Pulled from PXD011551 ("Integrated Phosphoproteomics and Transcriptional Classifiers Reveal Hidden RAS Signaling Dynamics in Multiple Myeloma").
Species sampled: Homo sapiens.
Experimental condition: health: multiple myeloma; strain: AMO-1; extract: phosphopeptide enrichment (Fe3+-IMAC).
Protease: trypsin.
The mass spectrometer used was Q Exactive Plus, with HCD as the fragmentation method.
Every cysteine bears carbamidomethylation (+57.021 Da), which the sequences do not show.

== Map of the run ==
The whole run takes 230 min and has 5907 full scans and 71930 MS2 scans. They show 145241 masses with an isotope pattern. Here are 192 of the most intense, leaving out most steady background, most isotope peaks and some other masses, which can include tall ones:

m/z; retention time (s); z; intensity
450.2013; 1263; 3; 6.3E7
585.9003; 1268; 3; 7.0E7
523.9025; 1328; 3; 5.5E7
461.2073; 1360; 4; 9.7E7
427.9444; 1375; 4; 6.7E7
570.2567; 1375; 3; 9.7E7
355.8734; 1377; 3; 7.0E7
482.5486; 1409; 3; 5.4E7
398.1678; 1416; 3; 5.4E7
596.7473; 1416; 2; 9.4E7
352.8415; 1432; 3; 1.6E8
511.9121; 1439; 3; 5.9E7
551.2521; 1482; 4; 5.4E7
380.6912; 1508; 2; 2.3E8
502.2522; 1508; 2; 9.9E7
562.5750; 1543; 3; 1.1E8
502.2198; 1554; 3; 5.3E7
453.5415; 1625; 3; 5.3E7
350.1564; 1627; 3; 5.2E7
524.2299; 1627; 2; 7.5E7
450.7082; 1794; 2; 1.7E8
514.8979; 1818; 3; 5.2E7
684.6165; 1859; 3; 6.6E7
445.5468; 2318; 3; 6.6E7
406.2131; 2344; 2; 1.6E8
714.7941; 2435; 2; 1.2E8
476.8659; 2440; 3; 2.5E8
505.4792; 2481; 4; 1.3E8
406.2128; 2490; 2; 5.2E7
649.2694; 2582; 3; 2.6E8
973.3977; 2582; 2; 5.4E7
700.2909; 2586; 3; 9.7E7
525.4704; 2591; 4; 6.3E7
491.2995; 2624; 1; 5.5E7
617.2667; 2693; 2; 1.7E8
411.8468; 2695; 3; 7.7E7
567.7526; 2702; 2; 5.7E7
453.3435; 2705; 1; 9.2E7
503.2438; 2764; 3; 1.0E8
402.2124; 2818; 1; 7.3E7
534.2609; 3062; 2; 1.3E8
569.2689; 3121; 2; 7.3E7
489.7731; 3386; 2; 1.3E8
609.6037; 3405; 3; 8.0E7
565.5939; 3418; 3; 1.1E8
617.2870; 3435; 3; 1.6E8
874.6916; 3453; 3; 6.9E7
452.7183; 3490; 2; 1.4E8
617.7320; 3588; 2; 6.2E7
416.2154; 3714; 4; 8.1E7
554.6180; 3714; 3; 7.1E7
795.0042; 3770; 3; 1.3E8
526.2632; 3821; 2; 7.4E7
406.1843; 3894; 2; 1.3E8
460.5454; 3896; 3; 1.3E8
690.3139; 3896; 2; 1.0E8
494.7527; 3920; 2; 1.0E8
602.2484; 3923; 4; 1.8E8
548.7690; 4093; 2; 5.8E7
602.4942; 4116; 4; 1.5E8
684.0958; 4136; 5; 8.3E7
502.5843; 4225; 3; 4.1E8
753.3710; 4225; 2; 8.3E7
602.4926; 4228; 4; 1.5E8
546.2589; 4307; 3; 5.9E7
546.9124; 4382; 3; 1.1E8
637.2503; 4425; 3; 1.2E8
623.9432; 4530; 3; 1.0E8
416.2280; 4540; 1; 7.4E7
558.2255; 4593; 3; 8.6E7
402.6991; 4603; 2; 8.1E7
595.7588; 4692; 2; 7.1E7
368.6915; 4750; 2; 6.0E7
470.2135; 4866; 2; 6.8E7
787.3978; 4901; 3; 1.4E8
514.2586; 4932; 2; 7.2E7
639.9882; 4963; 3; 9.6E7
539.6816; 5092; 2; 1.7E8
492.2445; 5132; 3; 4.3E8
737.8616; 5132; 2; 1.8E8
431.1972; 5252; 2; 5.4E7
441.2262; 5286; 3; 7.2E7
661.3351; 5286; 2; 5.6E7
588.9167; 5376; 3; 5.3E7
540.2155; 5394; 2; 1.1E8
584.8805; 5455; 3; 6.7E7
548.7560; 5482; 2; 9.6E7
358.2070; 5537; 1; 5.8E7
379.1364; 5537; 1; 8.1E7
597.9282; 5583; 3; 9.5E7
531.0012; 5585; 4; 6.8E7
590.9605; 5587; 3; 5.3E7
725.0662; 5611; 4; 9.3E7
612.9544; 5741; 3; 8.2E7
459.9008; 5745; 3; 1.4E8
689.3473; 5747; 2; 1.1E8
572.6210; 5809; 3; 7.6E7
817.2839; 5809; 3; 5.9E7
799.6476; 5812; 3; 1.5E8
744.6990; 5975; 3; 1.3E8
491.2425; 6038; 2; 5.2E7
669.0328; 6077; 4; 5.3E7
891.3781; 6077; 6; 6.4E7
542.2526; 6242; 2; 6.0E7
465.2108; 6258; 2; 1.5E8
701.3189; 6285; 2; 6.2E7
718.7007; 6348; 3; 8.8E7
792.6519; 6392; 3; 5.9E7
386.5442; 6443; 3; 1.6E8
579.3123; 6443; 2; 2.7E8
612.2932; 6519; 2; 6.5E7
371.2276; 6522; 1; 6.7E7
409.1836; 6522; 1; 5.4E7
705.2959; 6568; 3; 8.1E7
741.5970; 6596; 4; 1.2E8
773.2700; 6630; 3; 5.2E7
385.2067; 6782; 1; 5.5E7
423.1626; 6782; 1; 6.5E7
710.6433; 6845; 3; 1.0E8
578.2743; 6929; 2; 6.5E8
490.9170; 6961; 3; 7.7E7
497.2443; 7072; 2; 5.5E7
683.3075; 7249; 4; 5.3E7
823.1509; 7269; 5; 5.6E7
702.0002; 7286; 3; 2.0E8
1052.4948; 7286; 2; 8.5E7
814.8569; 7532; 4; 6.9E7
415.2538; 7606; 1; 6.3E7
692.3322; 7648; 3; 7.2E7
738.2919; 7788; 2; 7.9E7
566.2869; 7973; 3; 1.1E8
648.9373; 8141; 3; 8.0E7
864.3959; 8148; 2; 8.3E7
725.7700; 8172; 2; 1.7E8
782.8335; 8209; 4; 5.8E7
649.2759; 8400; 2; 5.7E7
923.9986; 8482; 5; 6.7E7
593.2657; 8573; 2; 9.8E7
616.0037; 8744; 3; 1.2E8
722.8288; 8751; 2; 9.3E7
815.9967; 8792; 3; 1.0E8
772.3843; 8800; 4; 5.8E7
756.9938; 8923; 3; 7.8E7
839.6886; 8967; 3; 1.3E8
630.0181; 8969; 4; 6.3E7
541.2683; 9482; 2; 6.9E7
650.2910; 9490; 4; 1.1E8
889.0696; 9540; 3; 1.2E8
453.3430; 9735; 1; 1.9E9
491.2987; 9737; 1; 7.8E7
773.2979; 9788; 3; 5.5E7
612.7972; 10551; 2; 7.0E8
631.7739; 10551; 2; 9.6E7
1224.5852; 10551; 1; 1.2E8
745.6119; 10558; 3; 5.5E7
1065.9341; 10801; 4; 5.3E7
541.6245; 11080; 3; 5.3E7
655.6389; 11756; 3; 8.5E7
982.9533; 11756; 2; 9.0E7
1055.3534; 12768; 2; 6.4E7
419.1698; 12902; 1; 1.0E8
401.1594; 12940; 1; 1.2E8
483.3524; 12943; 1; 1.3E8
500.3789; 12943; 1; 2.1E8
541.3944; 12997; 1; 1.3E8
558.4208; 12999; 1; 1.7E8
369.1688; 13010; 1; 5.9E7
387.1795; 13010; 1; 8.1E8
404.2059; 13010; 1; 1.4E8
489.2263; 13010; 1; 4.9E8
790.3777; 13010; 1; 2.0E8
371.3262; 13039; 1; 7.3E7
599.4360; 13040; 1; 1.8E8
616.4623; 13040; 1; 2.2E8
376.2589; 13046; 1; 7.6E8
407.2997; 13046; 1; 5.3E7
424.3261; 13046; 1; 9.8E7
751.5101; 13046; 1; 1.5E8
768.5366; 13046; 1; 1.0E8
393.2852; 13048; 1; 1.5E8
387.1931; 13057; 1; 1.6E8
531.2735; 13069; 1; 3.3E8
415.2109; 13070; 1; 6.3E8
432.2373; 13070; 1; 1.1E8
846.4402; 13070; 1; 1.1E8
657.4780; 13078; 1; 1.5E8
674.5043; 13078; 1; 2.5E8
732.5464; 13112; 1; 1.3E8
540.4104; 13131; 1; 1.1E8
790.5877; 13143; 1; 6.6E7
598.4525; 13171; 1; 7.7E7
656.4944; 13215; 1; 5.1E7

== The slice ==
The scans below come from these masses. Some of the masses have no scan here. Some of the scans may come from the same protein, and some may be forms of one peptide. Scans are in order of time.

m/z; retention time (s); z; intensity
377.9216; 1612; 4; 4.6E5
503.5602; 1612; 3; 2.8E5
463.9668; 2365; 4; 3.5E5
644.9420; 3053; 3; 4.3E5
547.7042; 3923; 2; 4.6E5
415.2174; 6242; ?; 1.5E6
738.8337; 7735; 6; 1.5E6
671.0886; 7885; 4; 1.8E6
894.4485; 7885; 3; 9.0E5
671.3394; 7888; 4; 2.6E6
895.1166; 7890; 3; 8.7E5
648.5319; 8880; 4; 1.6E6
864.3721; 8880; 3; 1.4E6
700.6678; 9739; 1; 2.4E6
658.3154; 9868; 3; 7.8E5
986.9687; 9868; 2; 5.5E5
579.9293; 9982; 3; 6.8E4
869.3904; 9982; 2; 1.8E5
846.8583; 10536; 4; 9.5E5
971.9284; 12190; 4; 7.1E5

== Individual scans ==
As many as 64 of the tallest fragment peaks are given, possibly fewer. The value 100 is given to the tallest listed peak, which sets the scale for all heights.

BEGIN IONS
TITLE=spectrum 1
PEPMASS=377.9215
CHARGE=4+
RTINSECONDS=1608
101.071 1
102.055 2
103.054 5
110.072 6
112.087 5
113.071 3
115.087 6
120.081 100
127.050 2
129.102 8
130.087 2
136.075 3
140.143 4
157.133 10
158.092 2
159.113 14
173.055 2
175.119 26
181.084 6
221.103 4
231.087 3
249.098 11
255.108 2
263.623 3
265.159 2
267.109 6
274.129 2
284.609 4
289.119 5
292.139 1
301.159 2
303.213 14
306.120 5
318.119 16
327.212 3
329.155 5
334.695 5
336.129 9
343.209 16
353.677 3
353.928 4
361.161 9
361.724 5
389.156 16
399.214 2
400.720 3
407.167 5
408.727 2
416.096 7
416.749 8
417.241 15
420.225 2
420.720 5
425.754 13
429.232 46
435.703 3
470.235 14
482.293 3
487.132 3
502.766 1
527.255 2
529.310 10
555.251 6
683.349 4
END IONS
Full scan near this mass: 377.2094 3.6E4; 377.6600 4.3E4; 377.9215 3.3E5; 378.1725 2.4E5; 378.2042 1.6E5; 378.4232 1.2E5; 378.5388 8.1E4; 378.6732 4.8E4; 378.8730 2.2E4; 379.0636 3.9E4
Fragment matches: 175.12 = y1, 303.21 = y2, 529.31 = y4, 265.16 = y4++, 343.21 = y5++, 400.72 = y6++, 429.23 = y7++, 502.77 = y8++, 267.11 = b2, 158.09 = y1-NH3, 334.70 = y5-NH3++, 420.23 = y7-H2O++, 420.72 = y7-NH3++, 249.10 = b2-H2O, 336.13 = b3-H3PO4, 416.10 = b3-H2O, 407.17 = b4-H3PO4, 487.13 = b4-H2O, 102.06 = a1, 173.06 = int(GD), 329.16 = int(GDR), 110.07 = imm(H), 112.09 = imm(R-NH3), 120.08 = imm(F)
First choice: EHS[+79.9663]AFGDRPEKR - very strong

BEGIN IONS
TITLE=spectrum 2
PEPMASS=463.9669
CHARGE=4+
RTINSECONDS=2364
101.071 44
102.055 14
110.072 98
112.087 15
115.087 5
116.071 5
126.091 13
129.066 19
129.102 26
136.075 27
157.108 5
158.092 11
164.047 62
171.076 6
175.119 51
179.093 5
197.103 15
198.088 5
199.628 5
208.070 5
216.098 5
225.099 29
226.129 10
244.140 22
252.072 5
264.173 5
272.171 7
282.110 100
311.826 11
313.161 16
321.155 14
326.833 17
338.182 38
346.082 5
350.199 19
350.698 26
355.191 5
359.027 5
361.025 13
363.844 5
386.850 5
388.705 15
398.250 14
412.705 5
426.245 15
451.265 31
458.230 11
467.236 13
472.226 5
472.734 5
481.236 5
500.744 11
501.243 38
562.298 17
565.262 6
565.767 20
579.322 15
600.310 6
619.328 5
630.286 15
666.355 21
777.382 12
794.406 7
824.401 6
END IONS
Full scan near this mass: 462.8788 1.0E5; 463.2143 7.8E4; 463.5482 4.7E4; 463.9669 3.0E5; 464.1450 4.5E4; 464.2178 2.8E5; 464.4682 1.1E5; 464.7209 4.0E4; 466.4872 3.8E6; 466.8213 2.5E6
Fragment matches: 175.12 = y1, 338.18 = y2, 451.27 = y3, 579.32 = y4, 666.36 = y5, 794.41 = y6, 244.14 = b2, 157.11 = y1-H2O, 158.09 = y1-NH3, 321.16 = y2-NH3, 562.30 = y4-NH3, 777.38 = y6-NH3, 388.71 = y6-H2O++, 501.24 = y8-NH3++, 226.13 = b2-H2O, 313.16 = b3-H3PO4, 426.25 = b4-H3PO4, 600.31 = b6-H3PO4, 824.40 = b8-H3PO4, 412.71 = b8-H3PO4++, 481.24 = b9-H3PO4++, 197.10 = int(SH-CO), 198.09 = int(QS-H2O), 216.10 = int(QS), 225.10 = int(SH), 101.07 = imm(Q), 110.07 = imm(H), 112.09 = imm(R-NH3), 136.08 = imm(Y)
First choice: RSS[+79.9663]LSSHSHQSQIYR - weak; alternatively RS[+79.9663]SLSSHSHQSQIYR - very weak; alternatively RSSLSS[+79.9663]HSHQSQIYR - very weak; alternatively RSSLSSHS[+79.9663]HQSQIYR - very weak
Positional isomers that this scan does not fully resolve.

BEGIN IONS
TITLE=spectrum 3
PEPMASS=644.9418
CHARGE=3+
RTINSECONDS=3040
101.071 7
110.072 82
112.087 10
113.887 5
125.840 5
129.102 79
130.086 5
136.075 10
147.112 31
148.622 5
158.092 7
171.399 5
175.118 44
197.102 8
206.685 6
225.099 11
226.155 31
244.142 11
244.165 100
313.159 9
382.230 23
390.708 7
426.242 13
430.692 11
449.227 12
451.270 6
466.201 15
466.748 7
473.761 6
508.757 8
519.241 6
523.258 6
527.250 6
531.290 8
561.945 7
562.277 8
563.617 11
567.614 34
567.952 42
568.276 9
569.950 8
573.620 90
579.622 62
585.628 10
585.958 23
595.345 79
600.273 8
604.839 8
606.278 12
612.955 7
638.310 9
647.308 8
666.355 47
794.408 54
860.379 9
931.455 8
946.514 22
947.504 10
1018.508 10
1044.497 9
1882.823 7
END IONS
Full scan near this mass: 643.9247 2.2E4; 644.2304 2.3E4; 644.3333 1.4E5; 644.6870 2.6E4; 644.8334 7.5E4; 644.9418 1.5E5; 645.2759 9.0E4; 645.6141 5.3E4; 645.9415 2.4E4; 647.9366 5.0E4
Fragment matches: 175.12 = y1, 451.27 = y3, 666.36 = y5, 794.41 = y6, 1018.51 = y8, 244.14 = b2, 158.09 = y1-NH3, 313.16 = b3-H3PO4, 426.24 = b4-H3PO4, 101.07 = imm(Q), 110.07 = imm(H), 112.09 = imm(R-NH3), 136.08 = imm(Y)
First choice: RSS[+79.9663]LSS[+79.9663]HSHQSQIYR - very weak; alternatively RSS[+79.9663]LS[+79.9663]SHSHQSQIYR - very weak; alternatively RSSLSS[+79.9663]HS[+79.9663]HQSQIYR - very weak; alternatively RSSLS[+79.9663]S[+79.9663]HSHQSQIYR - very weak
Positional isomers that this scan does not fully resolve.

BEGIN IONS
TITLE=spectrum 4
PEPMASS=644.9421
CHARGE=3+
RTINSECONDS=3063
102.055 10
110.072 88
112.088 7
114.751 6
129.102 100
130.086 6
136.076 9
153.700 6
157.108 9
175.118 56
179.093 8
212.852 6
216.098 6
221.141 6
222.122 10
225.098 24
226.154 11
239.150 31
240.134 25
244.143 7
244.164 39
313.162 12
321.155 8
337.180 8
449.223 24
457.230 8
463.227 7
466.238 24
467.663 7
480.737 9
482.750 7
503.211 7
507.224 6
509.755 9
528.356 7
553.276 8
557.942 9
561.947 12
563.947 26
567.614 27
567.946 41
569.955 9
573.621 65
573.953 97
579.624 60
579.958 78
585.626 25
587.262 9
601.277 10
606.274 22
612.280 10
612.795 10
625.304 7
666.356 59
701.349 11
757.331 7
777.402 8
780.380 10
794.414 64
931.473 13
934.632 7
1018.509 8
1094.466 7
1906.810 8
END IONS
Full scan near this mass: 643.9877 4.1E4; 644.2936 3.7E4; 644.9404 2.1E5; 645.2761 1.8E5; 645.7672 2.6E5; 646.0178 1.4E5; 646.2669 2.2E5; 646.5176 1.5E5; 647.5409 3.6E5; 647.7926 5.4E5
Fragment matches: 175.12 = y1, 666.36 = y5, 794.41 = y6, 931.47 = y7, 466.24 = y7++, 1018.51 = y8, 509.76 = y8++, 244.14 = b2, 157.11 = y1-H2O, 321.16 = y2-NH3, 457.23 = y7-H2O++, 612.80 = y10-H3PO4++, 313.16 = b3-H2O, 612.28 = precursor-H3PO4+++, 110.07 = imm(H), 112.09 = imm(R-NH3), 136.08 = imm(Y)
First choice: RSSLS[+79.9663]S[+79.9663]HSHQSQIYR - weak; alternatively RSS[+79.9663]LSS[+79.9663]HSHQSQIYR - weak; alternatively RS[+79.9663]SLSS[+79.9663]HSHQSQIYR - very weak; alternatively RSS[+79.9663]LS[+79.9663]SHSHQSQIYR - very weak
Positional isomers that this scan does not fully resolve.

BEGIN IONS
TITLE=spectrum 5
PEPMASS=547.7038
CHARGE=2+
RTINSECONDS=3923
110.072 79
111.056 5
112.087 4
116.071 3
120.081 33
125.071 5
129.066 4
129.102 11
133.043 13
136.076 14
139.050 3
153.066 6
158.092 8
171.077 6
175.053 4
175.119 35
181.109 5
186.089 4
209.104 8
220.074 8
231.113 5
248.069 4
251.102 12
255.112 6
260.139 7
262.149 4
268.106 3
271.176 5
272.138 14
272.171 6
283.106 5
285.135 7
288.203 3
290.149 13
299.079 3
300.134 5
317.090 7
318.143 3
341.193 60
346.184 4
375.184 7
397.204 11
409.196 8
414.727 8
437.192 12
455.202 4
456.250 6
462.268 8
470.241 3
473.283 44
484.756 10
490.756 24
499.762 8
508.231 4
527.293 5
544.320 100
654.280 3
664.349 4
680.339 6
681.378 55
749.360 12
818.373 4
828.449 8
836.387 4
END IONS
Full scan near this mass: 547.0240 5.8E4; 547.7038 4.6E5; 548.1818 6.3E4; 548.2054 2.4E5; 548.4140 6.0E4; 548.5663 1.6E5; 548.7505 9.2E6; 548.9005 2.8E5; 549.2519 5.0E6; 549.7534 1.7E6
Fragment matches: 175.12 = y1, 262.15 = y2, 462.27 = y4, 680.34 = y6, 248.07 = b2, 158.09 = y1-NH3, 749.36 = y7-H3PO4, 375.18 = y7-H3PO4++, 836.39 = y8-H3PO4, 317.09 = b3-H3PO4, 133.04 = a1, 220.07 = a2, 112.09 = imm(R-NH3)
First choice: CSS[+79.9663]MSSLSR - strong

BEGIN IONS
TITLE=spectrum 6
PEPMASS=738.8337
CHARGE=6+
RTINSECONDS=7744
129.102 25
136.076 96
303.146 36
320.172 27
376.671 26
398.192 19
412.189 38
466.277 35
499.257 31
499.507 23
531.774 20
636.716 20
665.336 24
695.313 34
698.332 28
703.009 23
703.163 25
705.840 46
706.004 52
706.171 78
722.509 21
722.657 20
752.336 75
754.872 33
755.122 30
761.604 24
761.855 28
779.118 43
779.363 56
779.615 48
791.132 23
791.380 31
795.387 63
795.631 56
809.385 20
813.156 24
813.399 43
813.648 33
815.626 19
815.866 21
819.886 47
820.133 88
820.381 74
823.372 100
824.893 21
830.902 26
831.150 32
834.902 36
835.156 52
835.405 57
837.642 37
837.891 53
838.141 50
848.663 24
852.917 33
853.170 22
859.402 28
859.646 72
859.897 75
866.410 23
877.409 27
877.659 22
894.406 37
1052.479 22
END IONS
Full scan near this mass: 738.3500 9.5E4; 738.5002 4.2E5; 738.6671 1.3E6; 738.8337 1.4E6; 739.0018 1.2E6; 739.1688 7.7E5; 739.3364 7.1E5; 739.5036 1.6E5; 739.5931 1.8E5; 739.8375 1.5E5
Fragment matches: no ion series assigned
First choice: no peptide assigned

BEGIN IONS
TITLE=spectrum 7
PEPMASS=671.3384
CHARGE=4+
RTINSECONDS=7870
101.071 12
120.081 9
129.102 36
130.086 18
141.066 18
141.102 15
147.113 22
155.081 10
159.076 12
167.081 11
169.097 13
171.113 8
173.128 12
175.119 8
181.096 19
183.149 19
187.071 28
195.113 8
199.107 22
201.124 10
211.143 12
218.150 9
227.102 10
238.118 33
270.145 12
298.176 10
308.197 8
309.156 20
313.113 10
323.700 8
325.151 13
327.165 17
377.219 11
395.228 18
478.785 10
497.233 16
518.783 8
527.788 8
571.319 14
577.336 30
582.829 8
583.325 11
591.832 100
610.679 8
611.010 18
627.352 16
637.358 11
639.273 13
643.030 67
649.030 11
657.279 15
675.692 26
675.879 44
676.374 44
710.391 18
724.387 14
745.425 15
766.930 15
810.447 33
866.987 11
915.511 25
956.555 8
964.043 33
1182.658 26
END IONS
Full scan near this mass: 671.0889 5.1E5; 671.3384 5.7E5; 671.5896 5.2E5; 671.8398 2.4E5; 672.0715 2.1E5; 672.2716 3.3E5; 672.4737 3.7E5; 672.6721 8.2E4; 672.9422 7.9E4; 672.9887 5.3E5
Fragment matches: 147.11 = y1, 218.15 = y2, 571.32 = y6, 956.56 = y9, 478.79 = y9++, 1182.66 = y11, 591.83 = y11++, 627.35 = y12++, 675.88 = y13++, 675.69 = y19+++, 187.07 = b2, 657.28 = b7, 129.10 = y1-H2O, 130.09 = y1-NH3, 201.12 = y2-NH3, 710.39 = y7-NH3, 582.83 = y11-H2O++, 583.33 = y11-NH3++, 766.93 = y15-H3PO4++, 810.45 = y16-H3PO4++, 866.99 = y17-H3PO4++, 915.51 = y18-H3PO4++, 964.04 = y19-H3PO4++, 313.11 = b4-H2O, 639.27 = b7-H2O, 159.08 = a2, 141.10 = int(PA-CO), 155.08 = int(GP), 169.10 = int(PA), 171.11 = int(PT-CO), 181.10 = int(PT-H2O), 183.15 = int(PL-CO), 195.11 = int(PP), 199.11 = int(PT), 211.14 = int(PL), 227.10 = int(PE), 298.18 = int(PLS), 308.20 = int(PPL), 309.16 = int(PTQ-H2O), 327.17 = int(PTQ), 395.23 = int(PPLS), 101.07 = imm(Q)
First choice: ADSGPTQPPLSLS[+79.9663]PAPETKRPGQAAK at M+1 - very strong

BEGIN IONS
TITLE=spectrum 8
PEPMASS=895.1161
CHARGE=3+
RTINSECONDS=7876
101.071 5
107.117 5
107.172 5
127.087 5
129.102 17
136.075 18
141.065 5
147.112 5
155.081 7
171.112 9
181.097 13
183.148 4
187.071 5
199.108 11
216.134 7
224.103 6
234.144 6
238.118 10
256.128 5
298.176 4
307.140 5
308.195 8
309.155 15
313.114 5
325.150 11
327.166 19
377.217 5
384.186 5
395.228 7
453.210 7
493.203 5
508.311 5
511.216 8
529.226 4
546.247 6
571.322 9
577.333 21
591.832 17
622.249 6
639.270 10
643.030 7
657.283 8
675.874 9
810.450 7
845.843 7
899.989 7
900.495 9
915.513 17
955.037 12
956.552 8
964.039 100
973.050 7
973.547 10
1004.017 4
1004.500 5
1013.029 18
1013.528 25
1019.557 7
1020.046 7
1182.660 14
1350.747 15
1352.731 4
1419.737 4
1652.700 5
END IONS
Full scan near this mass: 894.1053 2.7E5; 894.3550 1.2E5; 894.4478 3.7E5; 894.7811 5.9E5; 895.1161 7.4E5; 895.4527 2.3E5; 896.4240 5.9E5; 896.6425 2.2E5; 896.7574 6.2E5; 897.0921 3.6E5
Fragment matches: 147.11 = y1, 571.32 = y6, 956.55 = y9, 1182.66 = y11, 591.83 = y11++, 1350.75 = y13, 675.87 = y13++, 1013.03 = y19++, 187.07 = b2, 529.23 = b6, 657.28 = b7, 129.10 = y1-H2O, 810.45 = y16-H3PO4++, 915.51 = y18-H3PO4++, 964.04 = y19-H3PO4++, 1004.02 = y19-H2O++, 1004.50 = y19-NH3++, 313.11 = b4-H2O, 511.22 = b6-H2O, 639.27 = b7-H2O, 127.09 = int(GP-CO), 155.08 = int(GP), 171.11 = int(PT-CO), 181.10 = int(PT-H2O), 199.11 = int(PT), 238.12 = int(GPT-H2O), 256.13 = int(GPT), 298.18 = int(PLS), 308.20 = int(PPL), 309.16 = int(PTQ-H2O), 327.17 = int(PTQ), 384.19 = int(GPTQ), 395.23 = int(PPLS), 508.31 = int(PPLSL), 101.07 = imm(Q), 1013.53 = y19++ 13C
First choice: ADSGPTQPPLSLS[+79.9663]PAPETKRPGQAAK at M+2 - moderate; alternatively ADSGPTQPPLS[+79.9663]LSPAPETKRPGQAAK at M+2 - very weak
Positional isomers that this scan does not fully resolve.

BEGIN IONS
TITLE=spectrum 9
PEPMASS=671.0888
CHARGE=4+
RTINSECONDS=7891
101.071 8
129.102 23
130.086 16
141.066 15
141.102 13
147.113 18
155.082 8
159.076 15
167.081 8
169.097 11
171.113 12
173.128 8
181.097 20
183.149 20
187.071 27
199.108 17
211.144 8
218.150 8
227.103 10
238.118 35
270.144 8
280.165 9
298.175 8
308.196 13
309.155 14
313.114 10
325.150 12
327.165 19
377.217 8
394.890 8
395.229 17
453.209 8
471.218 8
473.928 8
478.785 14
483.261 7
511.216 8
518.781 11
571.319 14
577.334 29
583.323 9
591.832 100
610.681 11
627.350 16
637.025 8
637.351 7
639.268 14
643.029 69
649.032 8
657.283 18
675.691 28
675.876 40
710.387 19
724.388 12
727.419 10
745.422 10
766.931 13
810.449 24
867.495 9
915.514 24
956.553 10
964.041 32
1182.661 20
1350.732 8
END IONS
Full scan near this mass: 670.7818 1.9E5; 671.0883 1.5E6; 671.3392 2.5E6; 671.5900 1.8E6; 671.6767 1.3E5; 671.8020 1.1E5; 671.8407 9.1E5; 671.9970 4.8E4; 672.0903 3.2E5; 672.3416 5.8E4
Fragment matches: 147.11 = y1, 218.15 = y2, 571.32 = y6, 727.42 = y7, 478.79 = y9++, 1182.66 = y11, 591.83 = y11++, 394.89 = y11+++, 627.35 = y12++, 675.88 = y13++, 675.69 = y19+++, 187.07 = b2, 657.28 = b7, 129.10 = y1-H2O, 130.09 = y1-NH3, 710.39 = y7-NH3, 583.32 = y11-NH3++, 766.93 = y15-H3PO4++, 810.45 = y16-H3PO4++, 915.51 = y18-H3PO4++, 964.04 = y19-H3PO4++, 313.11 = b4-H2O, 511.22 = b6-H2O, 639.27 = b7-H2O, 159.08 = a2, 141.10 = int(PA-CO), 155.08 = int(GP), 169.10 = int(PA), 171.11 = int(PT-CO), 181.10 = int(PT-H2O), 183.15 = int(PL-CO), 199.11 = int(PT), 211.14 = int(PL), 227.10 = int(PE), 280.17 = int(PLS-H2O), 298.18 = int(PLS), 308.20 = int(PPL), 309.16 = int(PTQ-H2O), 327.17 = int(PTQ), 395.23 = int(PPLS), 101.07 = imm(Q)
First choice: ADSGPTQPPLSLS[+79.9663]PAPETKRPGQAAK - very strong

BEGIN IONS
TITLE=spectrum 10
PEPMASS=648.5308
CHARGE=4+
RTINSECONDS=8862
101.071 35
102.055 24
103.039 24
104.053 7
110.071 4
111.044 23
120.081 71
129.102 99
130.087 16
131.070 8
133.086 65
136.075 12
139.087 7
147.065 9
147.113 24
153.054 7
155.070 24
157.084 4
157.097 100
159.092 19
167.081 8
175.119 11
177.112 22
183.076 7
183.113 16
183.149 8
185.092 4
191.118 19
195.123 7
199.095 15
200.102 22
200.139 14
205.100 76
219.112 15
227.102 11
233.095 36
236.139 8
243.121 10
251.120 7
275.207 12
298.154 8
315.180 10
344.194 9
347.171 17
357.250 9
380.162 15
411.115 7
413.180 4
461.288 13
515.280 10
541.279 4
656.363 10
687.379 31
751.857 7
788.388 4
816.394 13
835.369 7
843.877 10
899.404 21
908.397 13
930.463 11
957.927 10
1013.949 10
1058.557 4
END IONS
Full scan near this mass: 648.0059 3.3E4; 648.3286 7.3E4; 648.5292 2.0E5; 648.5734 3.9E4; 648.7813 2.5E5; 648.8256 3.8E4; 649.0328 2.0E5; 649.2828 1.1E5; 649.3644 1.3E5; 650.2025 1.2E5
Fragment matches: 147.11 = y1, 275.21 = y2, 461.29 = y3, 687.38 = y5, 344.19 = y5++, 930.46 = y7, 1058.56 = y8, 751.86 = y12++, 233.10 = b2, 380.16 = b3, 129.10 = y1-H2O, 130.09 = y1-NH3, 843.88 = y14-H3PO4++, 908.40 = y15-H3PO4++, 957.93 = y16-H3PO4++, 205.10 = a2, 347.17 = int(FAQ), 413.18 = int(PEW), 541.28 = int(PEWK), 101.07 = imm(Q), 102.06 = imm(E), 104.05 = imm(M), 120.08 = imm(F), 159.09 = imm(W)
First choice: TMFAQVES[+79.9663]DDEEAKNEPEWKK - very strong

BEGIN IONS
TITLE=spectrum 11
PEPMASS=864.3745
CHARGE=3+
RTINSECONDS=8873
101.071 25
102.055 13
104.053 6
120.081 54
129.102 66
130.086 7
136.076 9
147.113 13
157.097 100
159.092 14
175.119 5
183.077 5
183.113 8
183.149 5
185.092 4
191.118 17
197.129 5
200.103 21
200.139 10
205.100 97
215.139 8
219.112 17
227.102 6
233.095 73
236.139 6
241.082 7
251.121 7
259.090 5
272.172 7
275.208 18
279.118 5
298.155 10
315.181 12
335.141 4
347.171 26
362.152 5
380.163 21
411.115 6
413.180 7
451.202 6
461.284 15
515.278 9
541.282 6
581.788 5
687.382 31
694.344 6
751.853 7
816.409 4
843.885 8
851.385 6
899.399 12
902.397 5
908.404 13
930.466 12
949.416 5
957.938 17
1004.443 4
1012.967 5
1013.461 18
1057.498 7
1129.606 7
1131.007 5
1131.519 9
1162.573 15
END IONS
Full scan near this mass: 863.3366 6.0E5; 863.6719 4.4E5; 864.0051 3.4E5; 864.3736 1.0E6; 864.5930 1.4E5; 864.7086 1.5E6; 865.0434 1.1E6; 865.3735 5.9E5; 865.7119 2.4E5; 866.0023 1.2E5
The same neutral mass as scan 10, at another charge and at about the same time. Shared peaks include that scan's b2, b3, y1, y2, y3, y5, y7 and y12++.
Fragment matches: 147.11 = y1, 275.21 = y2, 461.28 = y3, 687.38 = y5, 930.47 = y7, 1129.61 = y9, 694.34 = y11++, 751.85 = y12++, 233.10 = b2, 380.16 = b3, 451.20 = b4, 129.10 = y1-H2O, 130.09 = y1-NH3, 843.89 = y14-H3PO4++, 908.40 = y15-H3PO4++, 957.94 = y16-H3PO4++, 362.15 = b3-H2O, 205.10 = a2, 191.12 = int(FA-CO), 200.10 = int(AQ), 200.14 = int(AK), 219.11 = int(FA), 227.10 = int(EP), 241.08 = int(EE-H2O), 251.12 = int(MF-CO), 259.09 = int(EE), 279.12 = int(MF), 315.18 = int(WK), 347.17 = int(FAQ), 413.18 = int(PEW), 101.07 = imm(Q), 102.06 = imm(E), 104.05 = imm(M), 120.08 = imm(F), 159.09 = imm(W)
First choice: TMFAQVES[+79.9663]DDEEAKNEPEWKK - very strong

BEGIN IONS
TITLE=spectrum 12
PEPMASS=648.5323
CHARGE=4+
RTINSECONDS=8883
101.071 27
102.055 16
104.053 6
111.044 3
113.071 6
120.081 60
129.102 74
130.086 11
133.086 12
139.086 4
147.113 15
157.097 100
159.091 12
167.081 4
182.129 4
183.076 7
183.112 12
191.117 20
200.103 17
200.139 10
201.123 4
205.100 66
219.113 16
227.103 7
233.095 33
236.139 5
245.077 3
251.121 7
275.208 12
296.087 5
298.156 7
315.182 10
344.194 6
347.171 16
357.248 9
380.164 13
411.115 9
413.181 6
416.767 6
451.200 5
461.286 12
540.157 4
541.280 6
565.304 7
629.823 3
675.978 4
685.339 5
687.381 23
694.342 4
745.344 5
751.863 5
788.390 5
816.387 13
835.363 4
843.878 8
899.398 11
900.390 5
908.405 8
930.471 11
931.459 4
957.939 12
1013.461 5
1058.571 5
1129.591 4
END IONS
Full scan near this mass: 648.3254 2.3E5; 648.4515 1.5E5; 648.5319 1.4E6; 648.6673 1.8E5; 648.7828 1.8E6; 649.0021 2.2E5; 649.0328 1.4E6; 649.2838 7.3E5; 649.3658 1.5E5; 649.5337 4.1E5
The same neutral mass as scan 11, in a different charge state and at about the same time. The peaks in common include scan 11's y1, y2, y3, y5, y7, y9, y11++ and y12++.
Fragment matches: 147.11 = y1, 275.21 = y2, 461.29 = y3, 687.38 = y5, 344.19 = y5++, 930.47 = y7, 1058.57 = y8, 1129.59 = y9, 565.30 = y9++, 629.82 = y10++, 694.34 = y11++, 751.86 = y12++, 233.10 = b2, 380.16 = b3, 451.20 = b4, 129.10 = y1-H2O, 130.09 = y1-NH3, 685.34 = y11-H2O++, 843.88 = y14-H3PO4++, 908.41 = y15-H3PO4++, 957.94 = y16-H3PO4++, 205.10 = a2, 191.12 = int(FA-CO), 200.10 = int(AQ), 200.14 = int(AK), 219.11 = int(FA), 227.10 = int(EP), 245.08 = int(DE), 315.18 = int(WK), 347.17 = int(FAQ), 413.18 = int(PEW), 541.28 = int(PEWK), 101.07 = imm(Q), 102.06 = imm(E), 104.05 = imm(M), 120.08 = imm(F), 159.09 = imm(W)
First choice: TMFAQVES[+79.9663]DDEEAKNEPEWKK - very strong

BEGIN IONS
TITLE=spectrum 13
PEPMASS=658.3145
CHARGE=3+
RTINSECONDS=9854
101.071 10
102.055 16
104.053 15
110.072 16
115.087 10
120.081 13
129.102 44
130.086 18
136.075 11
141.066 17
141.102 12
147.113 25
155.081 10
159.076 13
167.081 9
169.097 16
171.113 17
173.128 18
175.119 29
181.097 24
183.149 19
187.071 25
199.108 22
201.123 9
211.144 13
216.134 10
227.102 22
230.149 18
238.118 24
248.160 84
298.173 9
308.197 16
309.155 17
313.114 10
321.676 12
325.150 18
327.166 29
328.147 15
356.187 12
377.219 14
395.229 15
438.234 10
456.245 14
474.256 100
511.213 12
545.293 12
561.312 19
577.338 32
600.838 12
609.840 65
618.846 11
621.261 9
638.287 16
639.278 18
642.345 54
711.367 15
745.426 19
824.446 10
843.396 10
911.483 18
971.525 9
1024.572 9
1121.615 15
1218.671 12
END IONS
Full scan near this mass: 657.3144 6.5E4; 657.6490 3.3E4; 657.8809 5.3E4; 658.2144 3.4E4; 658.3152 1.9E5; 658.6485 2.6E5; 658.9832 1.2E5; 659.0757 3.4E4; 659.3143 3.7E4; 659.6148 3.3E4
Against scan 9, this peptide measures about 708.40 Da lighter. Recurring here: scan 9's b2 and y1. Shifted by that mass, divided by the ion's charge: that scan's y11 to 474.26 (y4 here), y13++ to 321.68 (y6++ here).
Fragment matches: 147.11 = y1, 248.16 = y2, 474.26 = y4, 545.29 = y5, 642.35 = y6, 321.68 = y6++, 187.07 = b2, 129.10 = y1-H2O, 130.09 = y1-NH3, 230.15 = y2-H2O, 456.25 = y4-H2O, 711.37 = y7-H3PO4, 356.19 = y7-H3PO4++, 824.45 = y8-H3PO4, 911.48 = y9-H3PO4, 1024.57 = y10-H3PO4, 1121.62 = y11-H3PO4, 561.31 = y11-H3PO4++, 1218.67 = y12-H3PO4, 609.84 = y12-H3PO4++, 313.11 = b4-H2O, 511.21 = b6-H2O, 639.28 = b7-H2O, 159.08 = a2, 141.10 = int(PA-CO), 155.08 = int(GP), 169.10 = int(PA), 171.11 = int(PT-CO), 173.13 = int(LS-CO), 181.10 = int(PT-H2O), 183.15 = int(PL-CO), 199.11 = int(PT), 201.12 = int(LS), 211.14 = int(PL), 227.10 = int(PE), 298.17 = int(PLS), 308.20 = int(PPL), 309.16 = int(PTQ-H2O), 327.17 = int(PTQ), 395.23 = int(PPLS), 101.07 = imm(Q), 102.06 = imm(E)
First choice: ADSGPTQPPLSLS[+79.9663]PAPETK - very strong

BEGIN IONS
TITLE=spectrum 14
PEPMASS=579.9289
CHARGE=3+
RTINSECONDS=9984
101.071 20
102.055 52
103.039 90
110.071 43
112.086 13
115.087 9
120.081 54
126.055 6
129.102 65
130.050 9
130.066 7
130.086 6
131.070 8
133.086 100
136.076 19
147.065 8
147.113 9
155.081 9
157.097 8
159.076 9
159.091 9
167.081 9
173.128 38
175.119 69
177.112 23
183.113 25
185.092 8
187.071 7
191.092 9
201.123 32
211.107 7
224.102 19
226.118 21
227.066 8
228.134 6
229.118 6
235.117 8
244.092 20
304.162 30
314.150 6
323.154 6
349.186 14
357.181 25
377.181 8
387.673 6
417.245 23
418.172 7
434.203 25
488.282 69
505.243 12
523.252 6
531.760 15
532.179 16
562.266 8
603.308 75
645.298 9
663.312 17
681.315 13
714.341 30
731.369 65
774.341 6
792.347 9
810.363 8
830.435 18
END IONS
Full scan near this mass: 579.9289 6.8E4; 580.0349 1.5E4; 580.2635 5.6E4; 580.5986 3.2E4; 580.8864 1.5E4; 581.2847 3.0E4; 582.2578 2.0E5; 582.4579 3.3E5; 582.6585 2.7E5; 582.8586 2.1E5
Fragment matches: 175.12 = y1, 304.16 = y2, 417.25 = y3, 488.28 = y4, 603.31 = y5, 731.37 = y6, 830.44 = y7, 229.12 = b2, 714.34 = y6-NH3, 357.18 = y6-H2O++, 211.11 = b2-H2O, 532.18 = b5-H2O, 523.25 = b6-H3PO4, 681.32 = b8-H3PO4, 810.36 = b9-H3PO4, 102.06 = a1, 201.12 = a2, 155.08 = int(PG), 159.08 = int(GT), 187.07 = int(DA), 226.12 = int(PGA), 228.13 = int(VQ), 244.09 = int(QD), 101.07 = imm(Q), 112.09 = imm(R-NH3)
First choice: EVS[+79.9663]PGAGTEVQDALER - very strong

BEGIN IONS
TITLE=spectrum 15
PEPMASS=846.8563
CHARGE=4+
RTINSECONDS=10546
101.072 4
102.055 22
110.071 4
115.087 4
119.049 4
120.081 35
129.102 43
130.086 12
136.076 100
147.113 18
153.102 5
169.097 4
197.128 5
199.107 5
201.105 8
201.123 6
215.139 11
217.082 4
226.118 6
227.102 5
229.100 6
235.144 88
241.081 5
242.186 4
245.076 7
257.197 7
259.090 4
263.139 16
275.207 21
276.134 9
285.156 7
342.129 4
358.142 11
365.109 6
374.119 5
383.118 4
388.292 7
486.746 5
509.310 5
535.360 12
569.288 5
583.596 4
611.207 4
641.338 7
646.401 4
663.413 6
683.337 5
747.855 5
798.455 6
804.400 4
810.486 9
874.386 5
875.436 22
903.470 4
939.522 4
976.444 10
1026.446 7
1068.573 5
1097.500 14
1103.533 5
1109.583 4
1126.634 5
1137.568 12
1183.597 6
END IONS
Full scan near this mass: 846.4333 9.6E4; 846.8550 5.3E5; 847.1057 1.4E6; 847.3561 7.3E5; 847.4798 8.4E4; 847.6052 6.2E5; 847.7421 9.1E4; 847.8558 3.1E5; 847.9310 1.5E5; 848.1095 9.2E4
Fragment matches: 147.11 = y1, 275.21 = y2, 388.29 = y3, 535.36 = y4, 663.41 = y5, 810.49 = y6, 939.52 = y7, 1068.57 = y8, 1183.60 = y9, 263.14 = b2, 903.47 = b8, 1137.57 = b10, 569.29 = b10++, 683.34 = b12++, 747.86 = b13++, 129.10 = y1-H2O, 130.09 = y1-NH3, 257.20 = y2-H2O, 235.14 = a2, 169.10 = int(AP), 201.11 = int(PM-CO), 217.08 = int(DE-CO), 229.10 = int(PM), 241.08 = int(EE-H2O), 242.19 = int(IK), 245.08 = int(DE), 259.09 = int(EE), 276.13 = int(FQ), 358.14 = int(PME), 374.12 = int(DEE), 101.07 = imm(Q), 102.06 = imm(E), 120.08 = imm(F), 136.08 = imm(Y)
First choice: YVSGKRPDYAPMES[+79.9663]S[+79.9663]DEEDEEFQFIKK - very strong

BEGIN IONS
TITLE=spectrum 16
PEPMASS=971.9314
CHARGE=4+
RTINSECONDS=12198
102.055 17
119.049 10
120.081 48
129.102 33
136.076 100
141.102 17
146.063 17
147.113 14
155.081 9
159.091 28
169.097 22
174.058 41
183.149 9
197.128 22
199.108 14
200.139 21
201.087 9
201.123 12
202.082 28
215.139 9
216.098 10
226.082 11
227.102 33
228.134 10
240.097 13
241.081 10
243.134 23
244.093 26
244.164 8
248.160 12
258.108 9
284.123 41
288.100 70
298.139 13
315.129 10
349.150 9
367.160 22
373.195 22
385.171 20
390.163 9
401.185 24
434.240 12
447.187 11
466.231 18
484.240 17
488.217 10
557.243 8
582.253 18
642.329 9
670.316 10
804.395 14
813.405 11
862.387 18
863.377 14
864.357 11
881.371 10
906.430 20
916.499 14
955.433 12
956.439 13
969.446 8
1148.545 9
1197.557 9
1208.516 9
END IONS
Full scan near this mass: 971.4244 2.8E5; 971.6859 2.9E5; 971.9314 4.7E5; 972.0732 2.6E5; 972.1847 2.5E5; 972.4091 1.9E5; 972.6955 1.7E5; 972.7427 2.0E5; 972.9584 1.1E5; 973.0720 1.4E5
Fragment matches: 147.11 = y1, 862.39 = y15++, 955.43 = y16++, 670.32 = y17+++, 202.08 = b2, 349.15 = b3, 881.37 = b9, 129.10 = y1-H2O, 813.41 = y15-H3PO4++, 906.43 = y16-H3PO4++, 863.38 = b9-H2O, 864.36 = b9-NH3, 284.12 = int(PAD), 385.17 = int(PADT), 390.16 = int(PEY), 447.19 = int(PEYG), 484.24 = int(PADTV), 488.22 = int(MEQV), 102.06 = imm(E), 120.08 = imm(F), 136.08 = imm(Y), 159.09 = imm(W)
First choice: SNFSSGPGFPEYGYPADTVWPAMEQVSSRPTS[+79.9663]PEK at M+2 - weak; alternatively SNFSSGPGFPEYGYPADTVWPAMEQVS[+79.9663]SRPTSPEK at M+2 - very weak; alternatively SNFSSGPGFPEYGYPADTVWPAMEQVSSRPT[+79.9663]SPEK at M+2 - very weak; alternatively SNFSSGPGFPEYGYPADTVWPAMEQVSS[+79.9663]RPTSPEK at M+2 - very weak
Positional isomers that this scan does not fully resolve.

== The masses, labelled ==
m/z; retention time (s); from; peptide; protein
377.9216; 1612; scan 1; EHS[+79.9663]AFGDRPEKR; SEC16A
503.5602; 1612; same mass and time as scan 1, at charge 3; EHS[+79.9663]AFGDRPEKR; SEC16A
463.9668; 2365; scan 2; RSS[+79.9663]LSSHSHQSQIYR (site uncertain); SEC16A
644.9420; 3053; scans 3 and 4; RSSLS[+79.9663]S[+79.9663]HSHQSQIYR (site uncertain); SEC16A
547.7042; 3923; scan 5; CSS[+79.9663]MSSLSR; SEC16A
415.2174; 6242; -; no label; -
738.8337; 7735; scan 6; no label; -
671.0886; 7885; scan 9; ADSGPTQPPLSLS[+79.9663]PAPETKRPGQAAK; SEC16A
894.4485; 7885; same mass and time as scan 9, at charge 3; ADSGPTQPPLSLS[+79.9663]PAPETKRPGQAAK; SEC16A
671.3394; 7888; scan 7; ADSGPTQPPLSLS[+79.9663]PAPETKRPGQAAK at M+1; SEC16A
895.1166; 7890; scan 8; ADSGPTQPPLSLS[+79.9663]PAPETKRPGQAAK at M+2 (site uncertain); SEC16A
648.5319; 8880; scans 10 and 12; TMFAQVES[+79.9663]DDEEAKNEPEWKK; WDR70
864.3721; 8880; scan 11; TMFAQVES[+79.9663]DDEEAKNEPEWKK; WDR70
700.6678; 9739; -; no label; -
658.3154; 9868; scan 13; ADSGPTQPPLSLS[+79.9663]PAPETK; SEC16A
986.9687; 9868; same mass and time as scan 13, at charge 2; ADSGPTQPPLSLS[+79.9663]PAPETK; SEC16A
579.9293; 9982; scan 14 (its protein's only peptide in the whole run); EVS[+79.9663]PGAGTEVQDALER; SARM1 (rests on one peptide)
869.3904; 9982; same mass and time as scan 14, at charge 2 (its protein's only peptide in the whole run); EVS[+79.9663]PGAGTEVQDALER; SARM1 (rests on one peptide)
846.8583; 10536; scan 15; YVSGKRPDYAPMES[+79.9663]S[+79.9663]DEEDEEFQFIKK; MFAP1
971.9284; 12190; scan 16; SNFSSGPGFPEYGYPADTVWPAMEQVSSRPTS[+79.9663]PEK at M+2 (only a guess); SEC16A, if the peptide is right

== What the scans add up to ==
- Scans 1, 2, 3, 4, 5, 7, 8, 9 and 13: 5 peptides of Protein transport protein Sec16A (SEC16A, O15027). These scans cover residues 1303-1314, 1367-1381, 2071-2096 and 2293-2301 of its 2357 residues. Scan 16 may belong here too.